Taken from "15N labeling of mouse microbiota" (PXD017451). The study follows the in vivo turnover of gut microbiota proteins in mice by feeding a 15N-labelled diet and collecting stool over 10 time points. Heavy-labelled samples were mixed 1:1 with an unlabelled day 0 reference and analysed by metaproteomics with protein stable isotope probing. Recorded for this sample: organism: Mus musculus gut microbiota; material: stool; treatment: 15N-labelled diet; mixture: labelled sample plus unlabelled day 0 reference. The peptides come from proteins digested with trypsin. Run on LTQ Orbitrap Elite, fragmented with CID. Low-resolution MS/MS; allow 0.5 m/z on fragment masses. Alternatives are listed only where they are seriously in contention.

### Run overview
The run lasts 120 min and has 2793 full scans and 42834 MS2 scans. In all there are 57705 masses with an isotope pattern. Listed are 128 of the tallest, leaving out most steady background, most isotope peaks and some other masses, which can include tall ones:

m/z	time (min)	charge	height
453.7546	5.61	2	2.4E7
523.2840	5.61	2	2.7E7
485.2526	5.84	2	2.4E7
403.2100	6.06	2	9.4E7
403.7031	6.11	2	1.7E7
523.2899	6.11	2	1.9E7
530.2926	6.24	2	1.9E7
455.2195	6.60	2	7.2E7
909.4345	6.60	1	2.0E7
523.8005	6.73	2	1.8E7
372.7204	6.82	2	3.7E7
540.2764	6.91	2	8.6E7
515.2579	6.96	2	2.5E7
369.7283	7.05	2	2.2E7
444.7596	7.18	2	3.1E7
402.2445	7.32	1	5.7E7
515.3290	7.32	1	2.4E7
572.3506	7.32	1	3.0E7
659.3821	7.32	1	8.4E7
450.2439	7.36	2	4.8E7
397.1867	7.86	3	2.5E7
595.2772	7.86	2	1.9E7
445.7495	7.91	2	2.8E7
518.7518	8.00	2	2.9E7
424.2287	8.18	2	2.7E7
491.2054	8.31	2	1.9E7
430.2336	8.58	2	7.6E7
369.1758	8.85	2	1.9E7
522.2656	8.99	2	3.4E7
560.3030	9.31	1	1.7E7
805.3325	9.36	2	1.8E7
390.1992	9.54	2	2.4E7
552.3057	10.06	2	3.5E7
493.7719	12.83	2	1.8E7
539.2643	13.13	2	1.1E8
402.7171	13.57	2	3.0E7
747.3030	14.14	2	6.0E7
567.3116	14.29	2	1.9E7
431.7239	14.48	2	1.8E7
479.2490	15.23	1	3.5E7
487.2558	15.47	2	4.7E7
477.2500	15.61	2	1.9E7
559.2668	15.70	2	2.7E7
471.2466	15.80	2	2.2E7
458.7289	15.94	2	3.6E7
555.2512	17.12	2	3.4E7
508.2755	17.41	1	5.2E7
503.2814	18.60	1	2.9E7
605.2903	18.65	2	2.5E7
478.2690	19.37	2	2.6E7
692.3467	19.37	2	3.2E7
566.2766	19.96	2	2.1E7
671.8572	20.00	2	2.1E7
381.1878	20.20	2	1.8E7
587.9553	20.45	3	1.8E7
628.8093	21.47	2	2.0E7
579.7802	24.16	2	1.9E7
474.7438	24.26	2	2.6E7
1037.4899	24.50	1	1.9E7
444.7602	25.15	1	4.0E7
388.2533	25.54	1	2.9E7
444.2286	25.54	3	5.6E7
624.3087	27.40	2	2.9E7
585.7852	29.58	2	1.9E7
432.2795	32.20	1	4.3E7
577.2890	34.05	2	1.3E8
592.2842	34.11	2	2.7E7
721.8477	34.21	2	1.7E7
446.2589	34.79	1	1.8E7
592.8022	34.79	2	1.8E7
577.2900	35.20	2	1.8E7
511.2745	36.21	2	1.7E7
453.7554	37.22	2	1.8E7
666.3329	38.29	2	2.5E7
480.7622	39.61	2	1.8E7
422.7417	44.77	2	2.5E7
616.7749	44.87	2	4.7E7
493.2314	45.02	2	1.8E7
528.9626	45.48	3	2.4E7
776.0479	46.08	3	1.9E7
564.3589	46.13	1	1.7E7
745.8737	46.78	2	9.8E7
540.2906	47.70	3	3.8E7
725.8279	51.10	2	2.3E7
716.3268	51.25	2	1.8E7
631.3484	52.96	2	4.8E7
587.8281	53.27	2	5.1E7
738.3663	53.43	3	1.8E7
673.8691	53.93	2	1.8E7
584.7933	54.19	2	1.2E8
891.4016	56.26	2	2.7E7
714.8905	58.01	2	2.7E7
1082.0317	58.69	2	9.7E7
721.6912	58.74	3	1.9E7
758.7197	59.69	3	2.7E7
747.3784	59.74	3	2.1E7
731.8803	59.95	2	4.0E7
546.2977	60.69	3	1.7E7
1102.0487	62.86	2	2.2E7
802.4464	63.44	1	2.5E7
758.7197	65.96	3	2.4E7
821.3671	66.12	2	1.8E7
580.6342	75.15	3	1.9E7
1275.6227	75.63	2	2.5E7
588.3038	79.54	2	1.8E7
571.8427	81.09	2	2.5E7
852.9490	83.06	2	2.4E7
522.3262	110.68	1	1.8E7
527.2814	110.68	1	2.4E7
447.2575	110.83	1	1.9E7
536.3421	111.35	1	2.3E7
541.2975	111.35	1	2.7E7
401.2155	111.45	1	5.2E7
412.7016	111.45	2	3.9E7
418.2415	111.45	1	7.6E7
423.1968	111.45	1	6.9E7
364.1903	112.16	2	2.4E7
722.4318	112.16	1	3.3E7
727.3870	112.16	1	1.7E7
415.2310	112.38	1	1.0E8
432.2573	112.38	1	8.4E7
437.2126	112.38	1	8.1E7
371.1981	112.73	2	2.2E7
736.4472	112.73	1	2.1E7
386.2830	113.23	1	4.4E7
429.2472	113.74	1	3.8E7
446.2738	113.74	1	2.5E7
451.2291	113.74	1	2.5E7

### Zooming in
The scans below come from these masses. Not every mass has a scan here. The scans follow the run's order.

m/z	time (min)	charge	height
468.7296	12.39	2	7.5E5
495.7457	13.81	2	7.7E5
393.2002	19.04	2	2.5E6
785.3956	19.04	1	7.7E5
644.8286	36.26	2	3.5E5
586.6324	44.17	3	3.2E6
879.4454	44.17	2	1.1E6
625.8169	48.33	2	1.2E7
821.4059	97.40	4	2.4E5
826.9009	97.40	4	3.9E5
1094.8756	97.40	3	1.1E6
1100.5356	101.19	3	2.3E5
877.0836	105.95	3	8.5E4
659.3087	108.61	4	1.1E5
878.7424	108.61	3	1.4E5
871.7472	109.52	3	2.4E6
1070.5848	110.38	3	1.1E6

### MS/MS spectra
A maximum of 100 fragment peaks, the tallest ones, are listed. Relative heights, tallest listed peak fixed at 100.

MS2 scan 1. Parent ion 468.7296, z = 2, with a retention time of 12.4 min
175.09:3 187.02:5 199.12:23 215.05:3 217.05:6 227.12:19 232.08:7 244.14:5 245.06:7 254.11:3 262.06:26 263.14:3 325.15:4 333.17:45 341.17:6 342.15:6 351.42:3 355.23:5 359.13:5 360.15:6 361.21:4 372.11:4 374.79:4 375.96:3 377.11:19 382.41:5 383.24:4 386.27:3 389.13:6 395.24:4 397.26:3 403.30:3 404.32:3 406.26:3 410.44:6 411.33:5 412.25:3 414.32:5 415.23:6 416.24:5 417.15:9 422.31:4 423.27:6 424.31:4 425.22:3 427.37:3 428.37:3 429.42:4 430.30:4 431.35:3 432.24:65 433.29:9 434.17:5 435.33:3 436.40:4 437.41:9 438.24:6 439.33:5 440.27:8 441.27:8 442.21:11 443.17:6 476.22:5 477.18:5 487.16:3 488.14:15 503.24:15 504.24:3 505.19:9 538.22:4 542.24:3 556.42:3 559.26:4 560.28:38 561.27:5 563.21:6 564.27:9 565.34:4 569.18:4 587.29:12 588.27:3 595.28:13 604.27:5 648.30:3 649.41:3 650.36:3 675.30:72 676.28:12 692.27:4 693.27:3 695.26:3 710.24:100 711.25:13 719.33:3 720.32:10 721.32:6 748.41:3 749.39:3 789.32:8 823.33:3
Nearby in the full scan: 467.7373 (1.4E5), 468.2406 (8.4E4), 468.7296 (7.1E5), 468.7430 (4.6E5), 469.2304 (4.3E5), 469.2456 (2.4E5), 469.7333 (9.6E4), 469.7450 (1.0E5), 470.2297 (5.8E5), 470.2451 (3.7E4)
Assigned peaks: y1 (175.09), y2 (232.08), y3 (333.17), y4 (432.24), y5 (503.24), y6 (560.28), y7 (675.30), y8 (789.32), b2 (262.06), b3 (377.11), b5 (505.19), b6 (604.27), y2-NH3 (215.05), y4-NH3 (415.23), y6-H2O (542.24), b2-NH3 (245.06), b3-H2O (359.13), b3-NH3 (360.15), b4-NH3 (417.15), b5-H2O (487.16), b5-NH3 (488.14), b6-NH3 (587.29), y4 M+1 (433.29), y5 M+1 (504.24), y6 M+1 (561.27), b6-NH3 M+1 (588.27), y7 M+1 (676.28)
Call: FNDGAVTGR
Confidence: very high, 99%

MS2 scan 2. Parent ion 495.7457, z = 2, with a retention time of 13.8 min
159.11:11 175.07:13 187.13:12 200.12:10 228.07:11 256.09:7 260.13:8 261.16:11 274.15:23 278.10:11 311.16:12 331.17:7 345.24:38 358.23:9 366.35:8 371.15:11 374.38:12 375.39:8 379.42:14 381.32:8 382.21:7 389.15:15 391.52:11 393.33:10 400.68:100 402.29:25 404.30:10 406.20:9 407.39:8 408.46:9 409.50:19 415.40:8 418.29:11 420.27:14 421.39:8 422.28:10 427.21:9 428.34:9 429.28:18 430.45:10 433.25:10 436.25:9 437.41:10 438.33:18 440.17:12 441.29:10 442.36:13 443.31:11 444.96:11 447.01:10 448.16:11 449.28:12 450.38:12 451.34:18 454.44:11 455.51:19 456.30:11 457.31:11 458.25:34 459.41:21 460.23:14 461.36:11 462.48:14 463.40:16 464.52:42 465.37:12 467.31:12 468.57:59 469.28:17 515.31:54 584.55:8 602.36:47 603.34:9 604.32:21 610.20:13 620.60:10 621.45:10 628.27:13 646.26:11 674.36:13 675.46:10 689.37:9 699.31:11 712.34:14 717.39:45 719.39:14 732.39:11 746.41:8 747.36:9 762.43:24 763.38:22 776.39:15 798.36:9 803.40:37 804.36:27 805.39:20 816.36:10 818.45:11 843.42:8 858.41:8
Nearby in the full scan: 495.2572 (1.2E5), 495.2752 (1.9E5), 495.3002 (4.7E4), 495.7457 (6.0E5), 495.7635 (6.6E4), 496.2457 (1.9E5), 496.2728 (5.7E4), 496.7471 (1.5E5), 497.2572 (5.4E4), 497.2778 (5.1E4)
Assigned peaks: y1 (175.07), y3 (345.24), y4 (458.25), y5 (515.31), y6 (602.36), y7 (717.39), y8 (818.45), b4 (389.15), b7 (646.26), b9 (816.36), y9-NH3 (858.41), b3-H2O (256.09), b4-H2O (371.15), b7-H2O (628.27), b8-H2O (699.31), b9-H2O (798.36), b3 or y2 (274.15), y6 M+1 (603.34)
Call: DGTDSGLAVR
Confidence: very high, 99%

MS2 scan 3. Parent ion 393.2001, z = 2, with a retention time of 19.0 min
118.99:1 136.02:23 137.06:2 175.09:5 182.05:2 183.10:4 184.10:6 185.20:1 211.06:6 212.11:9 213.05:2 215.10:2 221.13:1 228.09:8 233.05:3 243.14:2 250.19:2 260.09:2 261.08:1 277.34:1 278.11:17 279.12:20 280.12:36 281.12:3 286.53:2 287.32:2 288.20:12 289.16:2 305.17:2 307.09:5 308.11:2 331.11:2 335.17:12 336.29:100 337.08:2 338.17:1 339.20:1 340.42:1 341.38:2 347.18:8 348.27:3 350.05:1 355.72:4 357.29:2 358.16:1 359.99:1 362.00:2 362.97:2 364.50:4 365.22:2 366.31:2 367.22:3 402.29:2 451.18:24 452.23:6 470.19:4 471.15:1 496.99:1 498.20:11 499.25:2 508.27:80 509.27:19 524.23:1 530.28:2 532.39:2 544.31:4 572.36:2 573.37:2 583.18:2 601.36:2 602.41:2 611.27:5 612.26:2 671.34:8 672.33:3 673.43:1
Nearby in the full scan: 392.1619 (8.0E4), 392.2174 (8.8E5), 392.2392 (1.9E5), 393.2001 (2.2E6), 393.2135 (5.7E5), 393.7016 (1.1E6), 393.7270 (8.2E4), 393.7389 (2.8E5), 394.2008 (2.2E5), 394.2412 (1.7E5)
Assigned peaks: y1 (175.09), y2 (288.20), y3 (451.18), y4 (508.27), y5 (671.34), y5++ (336.29), b3 (278.11), b4 (335.17), b5 (498.20), b6 (611.27), b3-H2O (260.09), a4 (307.09), a5 (470.19), Y immonium (136.02), y3 M+1 (452.23), b5 M+1 (499.25), y4 M+1 (509.27), b6 M+1 (612.26), y5 M+1 (672.33)
Call: GGYGYIR
Confidence: very high, 99%

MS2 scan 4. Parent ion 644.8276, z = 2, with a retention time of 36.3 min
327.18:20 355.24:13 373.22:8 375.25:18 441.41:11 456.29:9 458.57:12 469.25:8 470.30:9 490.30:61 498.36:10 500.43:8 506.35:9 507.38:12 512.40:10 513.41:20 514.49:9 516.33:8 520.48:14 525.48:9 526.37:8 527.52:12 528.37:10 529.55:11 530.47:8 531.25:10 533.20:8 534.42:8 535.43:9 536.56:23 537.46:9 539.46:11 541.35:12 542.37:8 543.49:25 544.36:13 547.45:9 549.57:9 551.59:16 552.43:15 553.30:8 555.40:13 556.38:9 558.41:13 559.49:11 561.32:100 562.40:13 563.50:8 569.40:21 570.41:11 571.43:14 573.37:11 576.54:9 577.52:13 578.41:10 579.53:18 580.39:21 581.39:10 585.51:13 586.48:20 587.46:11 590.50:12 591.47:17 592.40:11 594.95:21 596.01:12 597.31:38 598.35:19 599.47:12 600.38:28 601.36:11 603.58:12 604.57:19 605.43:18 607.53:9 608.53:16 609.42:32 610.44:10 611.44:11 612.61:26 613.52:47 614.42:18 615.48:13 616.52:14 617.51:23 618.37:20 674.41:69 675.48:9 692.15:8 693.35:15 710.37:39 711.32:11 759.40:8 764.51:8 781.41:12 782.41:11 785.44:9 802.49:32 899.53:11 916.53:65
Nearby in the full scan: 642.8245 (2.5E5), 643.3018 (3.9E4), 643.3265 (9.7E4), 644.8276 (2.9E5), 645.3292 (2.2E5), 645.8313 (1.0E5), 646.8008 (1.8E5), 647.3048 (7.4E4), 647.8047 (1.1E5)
Assigned peaks: y3 (375.25), y4 (490.30), y5 (561.32), y6 (674.41), y7 (802.49), y8 (916.53), b4 (373.22), b5-H2O (469.25), b6-H2O (597.31), b7-H2O (710.37), b8-H2O (781.41), y5 M+1 (562.40), b6-H2O M+1 (598.35), y6 M+1 (675.48)
Call: ESGVNQLADTVR
Confidence: very high, 99%

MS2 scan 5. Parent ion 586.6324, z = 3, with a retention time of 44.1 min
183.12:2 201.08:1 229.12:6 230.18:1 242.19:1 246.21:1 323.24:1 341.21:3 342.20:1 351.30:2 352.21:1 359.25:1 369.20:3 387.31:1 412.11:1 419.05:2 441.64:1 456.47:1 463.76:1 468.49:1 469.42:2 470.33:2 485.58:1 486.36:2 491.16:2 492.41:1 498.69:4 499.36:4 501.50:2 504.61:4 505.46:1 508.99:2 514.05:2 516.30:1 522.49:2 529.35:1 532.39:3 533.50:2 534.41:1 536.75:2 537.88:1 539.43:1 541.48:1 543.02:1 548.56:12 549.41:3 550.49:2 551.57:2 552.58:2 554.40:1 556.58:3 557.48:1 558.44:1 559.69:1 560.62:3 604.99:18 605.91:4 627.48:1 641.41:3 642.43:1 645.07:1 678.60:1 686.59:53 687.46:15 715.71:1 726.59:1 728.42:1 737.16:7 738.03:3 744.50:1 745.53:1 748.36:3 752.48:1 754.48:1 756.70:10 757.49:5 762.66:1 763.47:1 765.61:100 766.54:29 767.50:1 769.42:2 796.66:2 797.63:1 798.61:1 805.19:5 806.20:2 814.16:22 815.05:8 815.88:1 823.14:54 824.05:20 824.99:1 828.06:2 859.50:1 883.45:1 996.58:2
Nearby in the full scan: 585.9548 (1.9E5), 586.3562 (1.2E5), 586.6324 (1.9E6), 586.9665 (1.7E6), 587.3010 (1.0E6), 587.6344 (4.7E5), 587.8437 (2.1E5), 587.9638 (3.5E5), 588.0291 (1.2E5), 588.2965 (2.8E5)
Assigned peaks: y5 (641.41), y8++ (498.69), y9++ (548.56), y10++ (604.99), y11++ (686.59), y12++ (737.16), y13++ (765.61), y14++ (823.14), b2 (229.12), y14-H2O++ (814.16), b4-H2O (369.20), b5-H2O (532.39), y13-H2O++ or y13-NH3++ (756.70), y5 M+1 (642.43)
Call: IDGTYIVNLQNDQHK
Confidence: very high, 99%

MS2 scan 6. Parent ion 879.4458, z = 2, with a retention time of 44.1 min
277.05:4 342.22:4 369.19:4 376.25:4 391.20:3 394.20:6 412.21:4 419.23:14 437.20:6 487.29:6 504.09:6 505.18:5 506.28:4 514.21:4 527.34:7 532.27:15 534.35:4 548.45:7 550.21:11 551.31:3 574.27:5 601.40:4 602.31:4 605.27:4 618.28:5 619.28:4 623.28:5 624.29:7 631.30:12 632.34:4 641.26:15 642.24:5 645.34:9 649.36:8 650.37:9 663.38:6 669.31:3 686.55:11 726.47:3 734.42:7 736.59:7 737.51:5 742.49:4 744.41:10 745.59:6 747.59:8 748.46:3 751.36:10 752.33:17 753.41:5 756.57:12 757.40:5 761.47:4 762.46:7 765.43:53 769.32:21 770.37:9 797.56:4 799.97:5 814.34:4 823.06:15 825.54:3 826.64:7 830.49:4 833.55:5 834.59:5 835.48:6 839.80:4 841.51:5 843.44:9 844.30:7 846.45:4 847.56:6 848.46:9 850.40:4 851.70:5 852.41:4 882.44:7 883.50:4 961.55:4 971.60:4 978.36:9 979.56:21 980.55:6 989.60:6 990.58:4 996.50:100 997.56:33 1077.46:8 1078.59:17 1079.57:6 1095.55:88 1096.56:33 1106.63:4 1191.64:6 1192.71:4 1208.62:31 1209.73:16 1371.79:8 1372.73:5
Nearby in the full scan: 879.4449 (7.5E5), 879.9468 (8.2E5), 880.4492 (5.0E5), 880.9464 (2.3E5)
Same neutral mass as scan 5, in a different charge state and at about the same time. Shared peaks include scan 5's y5, y11++, y13++ and y14++.
Assigned peaks: y3 (412.21), y4 (527.34), y5 (641.26), y6 (769.32), y7 (882.44), y8 (996.50), y9 (1095.55), y10 (1208.62), y11++ (686.55), y13++ (765.43), y14++ (823.06), b5 (550.21), b6 (663.38), b7 (762.46), b9 (989.60), y3-H2O (394.20), y5-H2O (623.28), y5-NH3 (624.29), y6-H2O (751.36), y6-NH3 (752.33), y8-H2O (978.36), y9-H2O (1077.46), y9-NH3 (1078.59), y10-NH3 (1191.64), y13-H2O++ (756.57), b4-H2O (369.19), b5-H2O (532.27), b6-H2O (645.34), b7-H2O (744.41), b9-H2O (971.60), a7 (734.42), a8 (848.46), a9 (961.55), b5 M+1 (551.31), y5 M+1 (642.24), b7-H2O M+1 (745.59), y6-NH3 M+1 (753.41), y6 M+1 (770.37), y7 M+1 (883.50), b9 M+1 (990.58), y8 M+1 (997.56), y9-NH3 M+1 (1079.57), y9 M+1 (1096.56), y10-NH3 M+1 (1192.71), y10 M+1 (1209.73)
Call: IDGTYIVNLQNDQHK
Confidence: very high, 99%

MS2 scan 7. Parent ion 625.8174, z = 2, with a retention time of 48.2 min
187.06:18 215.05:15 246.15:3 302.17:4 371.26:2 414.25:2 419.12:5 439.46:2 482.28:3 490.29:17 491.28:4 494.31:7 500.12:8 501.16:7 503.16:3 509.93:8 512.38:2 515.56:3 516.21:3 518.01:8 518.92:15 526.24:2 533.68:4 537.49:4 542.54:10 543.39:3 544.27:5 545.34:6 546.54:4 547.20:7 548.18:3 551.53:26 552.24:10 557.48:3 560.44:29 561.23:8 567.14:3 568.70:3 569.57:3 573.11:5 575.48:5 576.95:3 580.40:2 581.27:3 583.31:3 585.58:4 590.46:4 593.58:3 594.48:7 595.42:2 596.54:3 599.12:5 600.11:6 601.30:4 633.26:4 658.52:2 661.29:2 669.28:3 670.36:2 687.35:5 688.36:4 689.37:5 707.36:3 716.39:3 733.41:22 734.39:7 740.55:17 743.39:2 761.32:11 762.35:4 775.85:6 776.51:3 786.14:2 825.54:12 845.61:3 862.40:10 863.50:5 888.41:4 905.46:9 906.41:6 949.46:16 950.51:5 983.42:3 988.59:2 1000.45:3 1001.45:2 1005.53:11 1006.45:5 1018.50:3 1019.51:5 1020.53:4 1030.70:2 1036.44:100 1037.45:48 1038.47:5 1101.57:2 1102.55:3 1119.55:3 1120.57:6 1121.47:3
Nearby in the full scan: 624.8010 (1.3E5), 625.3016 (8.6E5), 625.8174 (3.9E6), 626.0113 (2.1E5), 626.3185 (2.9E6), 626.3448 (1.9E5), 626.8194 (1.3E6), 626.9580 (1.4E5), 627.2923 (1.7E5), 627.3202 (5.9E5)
Assigned peaks: y2 (246.15), y4 (490.29), y6 (733.41), y7 (862.40), y8 (949.46), y9 (1036.44), y9++ (518.92), b2 (215.05), b3 (302.17), b6 (633.26), b7 (761.32), b9 (1005.53), b10 (1119.55), b10++ (560.44), y9-H2O (1018.50), b4-H2O (371.26), b5-H2O (500.12), b7-H2O (743.39), b10-H2O (1101.57), b10-NH3 (1102.55), a2 (187.06), y4 M+1 (491.28), y6 M+1 (734.39), b7 M+1 (762.35), y7 M+1 (863.50), y8 M+1 (950.51), b9 M+1 (1006.45), y9 M+1 (1037.45)
Call: TISSEDKPFNL
Confidence: very high, 99%

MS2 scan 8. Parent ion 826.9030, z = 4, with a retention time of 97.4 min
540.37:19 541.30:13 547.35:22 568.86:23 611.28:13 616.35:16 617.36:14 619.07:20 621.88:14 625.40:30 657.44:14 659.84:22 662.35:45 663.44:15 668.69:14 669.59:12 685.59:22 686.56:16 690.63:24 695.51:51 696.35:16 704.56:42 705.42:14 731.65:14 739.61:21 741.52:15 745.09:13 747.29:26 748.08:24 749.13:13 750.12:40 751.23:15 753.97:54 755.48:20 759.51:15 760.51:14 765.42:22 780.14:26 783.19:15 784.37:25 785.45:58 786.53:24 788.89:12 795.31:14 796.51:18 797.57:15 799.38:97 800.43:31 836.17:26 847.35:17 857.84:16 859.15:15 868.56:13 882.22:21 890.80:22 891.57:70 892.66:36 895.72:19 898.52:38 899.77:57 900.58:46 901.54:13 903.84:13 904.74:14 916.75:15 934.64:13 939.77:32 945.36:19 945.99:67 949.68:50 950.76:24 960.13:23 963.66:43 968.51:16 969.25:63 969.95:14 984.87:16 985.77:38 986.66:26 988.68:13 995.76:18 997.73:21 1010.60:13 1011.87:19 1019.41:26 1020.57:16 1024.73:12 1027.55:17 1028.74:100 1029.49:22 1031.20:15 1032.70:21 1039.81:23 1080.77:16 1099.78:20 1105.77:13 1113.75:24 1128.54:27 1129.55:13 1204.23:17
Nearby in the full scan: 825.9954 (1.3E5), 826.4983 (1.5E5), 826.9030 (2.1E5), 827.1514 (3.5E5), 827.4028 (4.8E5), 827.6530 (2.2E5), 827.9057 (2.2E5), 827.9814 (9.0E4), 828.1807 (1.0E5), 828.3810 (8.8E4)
Assigned peaks: none
Call: none found

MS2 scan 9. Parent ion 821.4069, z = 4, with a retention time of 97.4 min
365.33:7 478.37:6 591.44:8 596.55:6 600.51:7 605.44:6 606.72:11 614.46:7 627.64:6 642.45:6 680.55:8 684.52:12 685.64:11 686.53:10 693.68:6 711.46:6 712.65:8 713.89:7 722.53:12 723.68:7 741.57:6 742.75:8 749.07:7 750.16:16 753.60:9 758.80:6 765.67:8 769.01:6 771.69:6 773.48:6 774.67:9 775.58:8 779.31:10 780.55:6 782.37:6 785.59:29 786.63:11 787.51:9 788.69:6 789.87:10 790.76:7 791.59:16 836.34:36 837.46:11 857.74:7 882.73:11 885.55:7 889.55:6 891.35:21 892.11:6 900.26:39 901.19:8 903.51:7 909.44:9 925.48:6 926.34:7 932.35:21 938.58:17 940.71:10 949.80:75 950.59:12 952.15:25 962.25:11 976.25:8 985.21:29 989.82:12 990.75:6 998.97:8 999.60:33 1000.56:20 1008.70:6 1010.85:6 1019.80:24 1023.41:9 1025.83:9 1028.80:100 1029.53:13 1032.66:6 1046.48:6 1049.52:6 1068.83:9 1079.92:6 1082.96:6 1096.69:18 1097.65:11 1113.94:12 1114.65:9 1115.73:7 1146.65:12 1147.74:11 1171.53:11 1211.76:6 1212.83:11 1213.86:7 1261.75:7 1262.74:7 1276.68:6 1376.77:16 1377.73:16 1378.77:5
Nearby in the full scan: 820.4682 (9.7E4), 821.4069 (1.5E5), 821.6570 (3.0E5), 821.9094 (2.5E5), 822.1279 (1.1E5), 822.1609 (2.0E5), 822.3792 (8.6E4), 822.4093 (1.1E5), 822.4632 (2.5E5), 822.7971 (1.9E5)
Assigned peaks: y13++ (750.16), y14++ (785.59), y15++ (836.34), y16++ (900.26), y17++ (949.80), y18++ (985.21), y19++ (1028.80), y21++ (1113.94), y22++ (1171.53), y26+++ (909.44), b12 (1114.65), y6-NH3 (782.37), b10-NH3 (925.48), a11 (1029.53), b12 M+1 (1115.73)
Call: GLTQASANAQDGISAVQTAEGALTEVHDMLQR
Confidence: high, 90%

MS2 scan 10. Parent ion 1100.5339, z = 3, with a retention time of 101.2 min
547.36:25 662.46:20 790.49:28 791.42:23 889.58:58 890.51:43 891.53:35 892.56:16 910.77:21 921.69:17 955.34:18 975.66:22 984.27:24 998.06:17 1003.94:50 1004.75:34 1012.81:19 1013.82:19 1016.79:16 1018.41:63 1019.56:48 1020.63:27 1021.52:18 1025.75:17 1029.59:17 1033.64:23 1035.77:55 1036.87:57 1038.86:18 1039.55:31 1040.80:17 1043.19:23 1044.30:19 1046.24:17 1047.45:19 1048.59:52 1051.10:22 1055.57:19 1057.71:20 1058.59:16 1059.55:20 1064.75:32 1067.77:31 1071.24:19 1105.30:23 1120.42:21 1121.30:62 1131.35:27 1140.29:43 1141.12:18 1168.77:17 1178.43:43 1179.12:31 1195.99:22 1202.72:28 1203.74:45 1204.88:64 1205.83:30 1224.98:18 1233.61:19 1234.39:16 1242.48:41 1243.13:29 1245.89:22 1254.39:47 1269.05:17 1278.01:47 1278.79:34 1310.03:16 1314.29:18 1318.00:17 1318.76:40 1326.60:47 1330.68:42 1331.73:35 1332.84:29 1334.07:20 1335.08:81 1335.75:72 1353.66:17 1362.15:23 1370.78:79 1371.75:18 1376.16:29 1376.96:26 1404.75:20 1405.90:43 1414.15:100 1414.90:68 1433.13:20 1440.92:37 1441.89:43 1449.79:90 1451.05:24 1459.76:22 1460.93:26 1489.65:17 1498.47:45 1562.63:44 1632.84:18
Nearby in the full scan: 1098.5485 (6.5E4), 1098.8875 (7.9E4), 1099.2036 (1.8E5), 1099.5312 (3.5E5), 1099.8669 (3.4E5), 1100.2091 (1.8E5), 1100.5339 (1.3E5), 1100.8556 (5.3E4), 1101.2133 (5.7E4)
Assigned peaks: y19++ (1036.87), y22++ (1179.12), y25++ (1335.75), y27++ (1414.90), b26++ (1242.48), b31++ (1562.63)
Call: GLTQASANAQDGISAVQTAEGALTEVHDM(ox)LQR with an M+1 precursor
Confidence: moderate, 65%
Other candidates: GLTQASANAQDGISAVQTAEGALTEVH(ox)DMLQR with an M+1 precursor [very low, 10%]; GLTQASAN(deam)AQDGISAVQTAEGALTEVHDM(ox)LQR [very low, 5%]; something else [very low, 20%]

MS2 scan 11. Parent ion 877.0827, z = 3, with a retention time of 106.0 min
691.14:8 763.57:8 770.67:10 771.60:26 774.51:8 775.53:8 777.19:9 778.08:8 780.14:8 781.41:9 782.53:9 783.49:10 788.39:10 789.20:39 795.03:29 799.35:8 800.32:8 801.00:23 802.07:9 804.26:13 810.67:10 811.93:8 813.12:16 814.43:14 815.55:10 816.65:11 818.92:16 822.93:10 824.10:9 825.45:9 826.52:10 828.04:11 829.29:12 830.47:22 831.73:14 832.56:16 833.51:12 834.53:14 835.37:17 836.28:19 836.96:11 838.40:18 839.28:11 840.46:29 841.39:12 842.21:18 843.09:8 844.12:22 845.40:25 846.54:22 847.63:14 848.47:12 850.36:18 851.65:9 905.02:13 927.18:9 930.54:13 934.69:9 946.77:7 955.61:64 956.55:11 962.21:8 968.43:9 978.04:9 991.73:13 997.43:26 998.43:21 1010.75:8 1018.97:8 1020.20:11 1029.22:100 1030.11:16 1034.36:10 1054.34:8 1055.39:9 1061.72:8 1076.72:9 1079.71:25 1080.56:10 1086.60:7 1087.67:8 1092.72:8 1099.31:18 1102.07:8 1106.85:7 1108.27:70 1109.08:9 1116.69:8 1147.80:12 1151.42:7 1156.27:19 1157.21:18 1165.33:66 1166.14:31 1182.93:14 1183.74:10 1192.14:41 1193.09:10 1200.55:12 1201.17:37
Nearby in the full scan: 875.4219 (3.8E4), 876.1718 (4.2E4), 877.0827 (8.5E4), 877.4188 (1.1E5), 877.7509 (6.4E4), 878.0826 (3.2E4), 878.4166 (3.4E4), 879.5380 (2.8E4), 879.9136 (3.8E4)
Assigned peaks: y13++ (840.46), y14++ (905.02), y15++ (955.61), y16++ (1029.22), y17++ (1079.71), y18++ (1108.27), y19++ (1165.33), y20++ (1200.55), b14++ (789.20)
Call: DLANGTFTEQEIQEFVDHFIM(ox)K with an M+1 precursor
Confidence: moderate, 65%
Other candidates: DLAN(deam)GTFTEQEIQEFVDHFIM(ox)K [very low, 5%]; something else [very low, 30%]
The 1 Da shift has two readings: isotope or deamidation.

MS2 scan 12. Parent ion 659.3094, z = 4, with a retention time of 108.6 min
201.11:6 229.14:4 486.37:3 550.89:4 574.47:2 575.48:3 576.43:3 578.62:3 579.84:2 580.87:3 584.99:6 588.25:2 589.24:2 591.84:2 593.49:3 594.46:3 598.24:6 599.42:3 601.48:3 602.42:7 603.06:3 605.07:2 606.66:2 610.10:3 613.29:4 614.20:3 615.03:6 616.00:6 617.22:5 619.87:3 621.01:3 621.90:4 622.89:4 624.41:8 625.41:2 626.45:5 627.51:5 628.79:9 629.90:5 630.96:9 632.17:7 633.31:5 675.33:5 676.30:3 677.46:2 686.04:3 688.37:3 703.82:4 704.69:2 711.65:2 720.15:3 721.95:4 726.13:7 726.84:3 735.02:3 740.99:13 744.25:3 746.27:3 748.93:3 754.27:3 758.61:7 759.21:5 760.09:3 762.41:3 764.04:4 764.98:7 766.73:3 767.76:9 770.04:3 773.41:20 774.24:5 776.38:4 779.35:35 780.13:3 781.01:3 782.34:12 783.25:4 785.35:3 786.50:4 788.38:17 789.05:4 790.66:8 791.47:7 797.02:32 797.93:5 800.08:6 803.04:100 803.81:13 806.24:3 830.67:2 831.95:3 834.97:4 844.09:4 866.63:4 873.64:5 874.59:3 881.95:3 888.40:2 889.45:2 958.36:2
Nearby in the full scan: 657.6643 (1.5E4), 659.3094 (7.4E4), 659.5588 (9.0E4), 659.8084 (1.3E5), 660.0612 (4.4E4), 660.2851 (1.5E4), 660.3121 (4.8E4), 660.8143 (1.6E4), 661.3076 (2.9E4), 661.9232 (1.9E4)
Assigned peaks: none
Call: none found

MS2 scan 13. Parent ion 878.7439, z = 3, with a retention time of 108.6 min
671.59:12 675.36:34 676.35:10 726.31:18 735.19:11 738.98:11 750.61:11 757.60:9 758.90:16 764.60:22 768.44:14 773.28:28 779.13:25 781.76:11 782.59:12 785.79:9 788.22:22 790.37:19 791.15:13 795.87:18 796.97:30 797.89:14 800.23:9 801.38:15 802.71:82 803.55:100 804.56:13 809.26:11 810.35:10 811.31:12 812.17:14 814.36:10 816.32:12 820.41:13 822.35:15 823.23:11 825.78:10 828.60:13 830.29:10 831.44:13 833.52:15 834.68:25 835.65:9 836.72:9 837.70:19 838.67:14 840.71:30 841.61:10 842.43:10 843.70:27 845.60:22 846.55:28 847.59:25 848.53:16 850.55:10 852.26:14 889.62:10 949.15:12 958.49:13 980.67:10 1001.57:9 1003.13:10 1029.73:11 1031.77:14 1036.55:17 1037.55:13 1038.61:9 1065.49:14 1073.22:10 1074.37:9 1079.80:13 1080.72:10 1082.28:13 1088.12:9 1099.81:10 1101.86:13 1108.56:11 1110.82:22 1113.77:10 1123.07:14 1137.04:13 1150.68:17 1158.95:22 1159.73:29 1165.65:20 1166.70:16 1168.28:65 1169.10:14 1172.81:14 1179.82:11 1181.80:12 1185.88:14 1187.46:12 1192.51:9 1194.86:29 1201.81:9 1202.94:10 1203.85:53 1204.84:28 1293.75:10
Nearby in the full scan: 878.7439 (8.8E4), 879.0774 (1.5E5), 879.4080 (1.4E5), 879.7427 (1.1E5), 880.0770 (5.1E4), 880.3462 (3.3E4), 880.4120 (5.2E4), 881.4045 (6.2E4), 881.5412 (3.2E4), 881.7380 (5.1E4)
Assigned peaks: y5 (675.36), y6 (790.37), y8 (1036.55), y9 (1165.65), y10 (1293.75), y15++ (958.49), y19++ (1168.28), y20++ (1203.85), y20+++ (802.71), b8 (820.41), b17++ (980.67), y5 M+1 (676.35), y8 M+1 (1037.55), y9 M+1 (1166.70)
Call: DLANGTFTEQEIQEFVDHFIMK with a sodium ion in place of a proton (+21.982 Da) (unlocalised)
Confidence: high, 90%

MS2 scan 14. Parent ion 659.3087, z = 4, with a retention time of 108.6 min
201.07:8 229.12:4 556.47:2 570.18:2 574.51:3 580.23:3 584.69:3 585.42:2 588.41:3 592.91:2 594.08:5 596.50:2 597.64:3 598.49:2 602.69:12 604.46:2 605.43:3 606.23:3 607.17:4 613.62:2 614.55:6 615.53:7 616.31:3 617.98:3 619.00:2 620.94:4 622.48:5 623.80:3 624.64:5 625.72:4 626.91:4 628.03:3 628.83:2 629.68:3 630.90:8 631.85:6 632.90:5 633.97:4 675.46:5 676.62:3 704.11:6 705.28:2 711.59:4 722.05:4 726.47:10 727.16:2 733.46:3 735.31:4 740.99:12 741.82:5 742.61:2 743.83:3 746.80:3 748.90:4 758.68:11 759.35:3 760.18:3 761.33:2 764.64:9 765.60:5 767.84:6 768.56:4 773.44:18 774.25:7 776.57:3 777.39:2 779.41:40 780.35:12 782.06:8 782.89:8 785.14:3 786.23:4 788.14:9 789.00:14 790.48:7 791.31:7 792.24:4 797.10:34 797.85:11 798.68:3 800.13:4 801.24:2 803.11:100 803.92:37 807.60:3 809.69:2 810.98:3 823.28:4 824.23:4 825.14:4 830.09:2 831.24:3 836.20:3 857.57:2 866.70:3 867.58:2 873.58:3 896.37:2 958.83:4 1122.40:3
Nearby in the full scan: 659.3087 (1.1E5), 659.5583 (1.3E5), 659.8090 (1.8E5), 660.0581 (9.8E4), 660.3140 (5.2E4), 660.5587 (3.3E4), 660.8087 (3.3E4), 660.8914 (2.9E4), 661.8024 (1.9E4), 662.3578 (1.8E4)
Assigned peaks: none
Call: unknown

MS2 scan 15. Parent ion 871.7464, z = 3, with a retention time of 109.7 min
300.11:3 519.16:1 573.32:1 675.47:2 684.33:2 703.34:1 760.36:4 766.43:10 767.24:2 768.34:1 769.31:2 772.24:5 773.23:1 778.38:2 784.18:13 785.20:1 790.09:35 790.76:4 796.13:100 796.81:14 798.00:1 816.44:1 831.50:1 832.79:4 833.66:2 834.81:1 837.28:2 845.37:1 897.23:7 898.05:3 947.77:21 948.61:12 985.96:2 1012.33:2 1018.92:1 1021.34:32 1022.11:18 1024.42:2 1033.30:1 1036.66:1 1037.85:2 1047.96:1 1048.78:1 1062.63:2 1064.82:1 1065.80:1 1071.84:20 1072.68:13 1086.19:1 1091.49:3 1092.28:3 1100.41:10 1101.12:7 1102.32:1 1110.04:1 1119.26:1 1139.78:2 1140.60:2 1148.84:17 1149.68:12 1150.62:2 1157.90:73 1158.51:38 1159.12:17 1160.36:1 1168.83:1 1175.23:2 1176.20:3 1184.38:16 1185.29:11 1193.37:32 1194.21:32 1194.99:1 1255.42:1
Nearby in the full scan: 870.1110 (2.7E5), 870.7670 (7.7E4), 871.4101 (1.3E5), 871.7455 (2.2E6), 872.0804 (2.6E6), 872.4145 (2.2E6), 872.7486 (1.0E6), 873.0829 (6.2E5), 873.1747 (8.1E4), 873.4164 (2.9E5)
Compared with scan 13, this peptide measures about 20.99 Da lighter. Shifted by that mass, divided by the ion's charge: that scan's y15++ to 947.77, y19++ to 1157.90, y20++ to 1193.37, y20+++ to 796.13.
Assigned peaks: y13++ (832.79), y14++ (897.23), y15++ (947.77), y16++ (1021.34), y17++ (1071.84), y18++ (1100.41), y19++ (1157.90), y20++ (1193.37), y20+++ (796.13), b3 (300.11), y17-H2O++ (1062.63), y20-H2O++ or y20-NH3++ (1184.38)
Call: DLAN(deam)GTFTEQEIQEFVDHFIMK
Confidence: low, 60%
Other candidates: DLANGTFTEQ(deam)EIQEFVDHFIMK [very low, 25%]; DLANGTFTEQEIQ(deam)EFVDHFIMK [very low, 10%]
Localization is not certain.

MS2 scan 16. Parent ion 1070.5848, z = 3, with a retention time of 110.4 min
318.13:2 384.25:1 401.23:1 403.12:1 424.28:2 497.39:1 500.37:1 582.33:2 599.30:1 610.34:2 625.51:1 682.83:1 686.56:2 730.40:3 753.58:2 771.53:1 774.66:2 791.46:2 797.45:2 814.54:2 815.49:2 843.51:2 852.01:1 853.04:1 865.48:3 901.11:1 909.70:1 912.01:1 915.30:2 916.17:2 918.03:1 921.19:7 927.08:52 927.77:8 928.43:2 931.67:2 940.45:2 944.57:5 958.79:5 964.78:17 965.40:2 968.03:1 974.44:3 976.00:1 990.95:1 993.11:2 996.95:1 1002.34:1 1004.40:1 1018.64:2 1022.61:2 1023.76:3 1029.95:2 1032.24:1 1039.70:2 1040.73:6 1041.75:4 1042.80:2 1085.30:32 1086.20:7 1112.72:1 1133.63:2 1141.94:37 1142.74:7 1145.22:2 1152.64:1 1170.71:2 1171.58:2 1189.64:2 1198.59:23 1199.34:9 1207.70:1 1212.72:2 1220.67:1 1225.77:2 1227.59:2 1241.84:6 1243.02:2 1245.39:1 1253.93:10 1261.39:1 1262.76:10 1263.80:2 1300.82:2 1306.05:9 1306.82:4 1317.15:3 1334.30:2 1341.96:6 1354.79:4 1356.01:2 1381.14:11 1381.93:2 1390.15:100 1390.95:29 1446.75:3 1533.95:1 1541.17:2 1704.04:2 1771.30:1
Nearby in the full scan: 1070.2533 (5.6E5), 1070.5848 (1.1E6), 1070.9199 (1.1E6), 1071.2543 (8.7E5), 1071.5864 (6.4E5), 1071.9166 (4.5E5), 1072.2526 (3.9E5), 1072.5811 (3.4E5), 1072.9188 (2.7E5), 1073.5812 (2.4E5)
Assigned peaks: none
Call: unknown

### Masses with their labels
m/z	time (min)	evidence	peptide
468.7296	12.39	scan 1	FNDGAVTGR
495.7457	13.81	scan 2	DGTDSGLAVR
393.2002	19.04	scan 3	GGYGYIR
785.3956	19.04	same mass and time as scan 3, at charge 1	GGYGYIR
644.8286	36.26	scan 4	ESGVNQLADTVR
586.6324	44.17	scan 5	IDGTYIVNLQNDQHK
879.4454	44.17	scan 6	IDGTYIVNLQNDQHK
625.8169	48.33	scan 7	TISSEDKPFNL
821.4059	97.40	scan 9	GLTQASANAQDGISAVQTAEGALTEVHDMLQR
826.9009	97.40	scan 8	no label
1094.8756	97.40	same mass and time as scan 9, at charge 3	GLTQASANAQDGISAVQTAEGALTEVHDMLQR
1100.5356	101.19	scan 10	GLTQASANAQDGISAVQTAEGALTEVHDM(ox)LQR with an M+1 precursor (uncertain)
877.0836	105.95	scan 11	DLANGTFTEQEIQEFVDHFIM(ox)K with an M+1 precursor (uncertain)
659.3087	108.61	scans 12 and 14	no label
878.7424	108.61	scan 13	DLANGTFTEQEIQEFVDHFIMK, carrying a sodium ion in place of a proton (+21.982 Da) at an undetermined site
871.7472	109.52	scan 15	DLAN(deam)GTFTEQEIQEFVDHFIMK (site uncertain)
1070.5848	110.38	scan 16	no label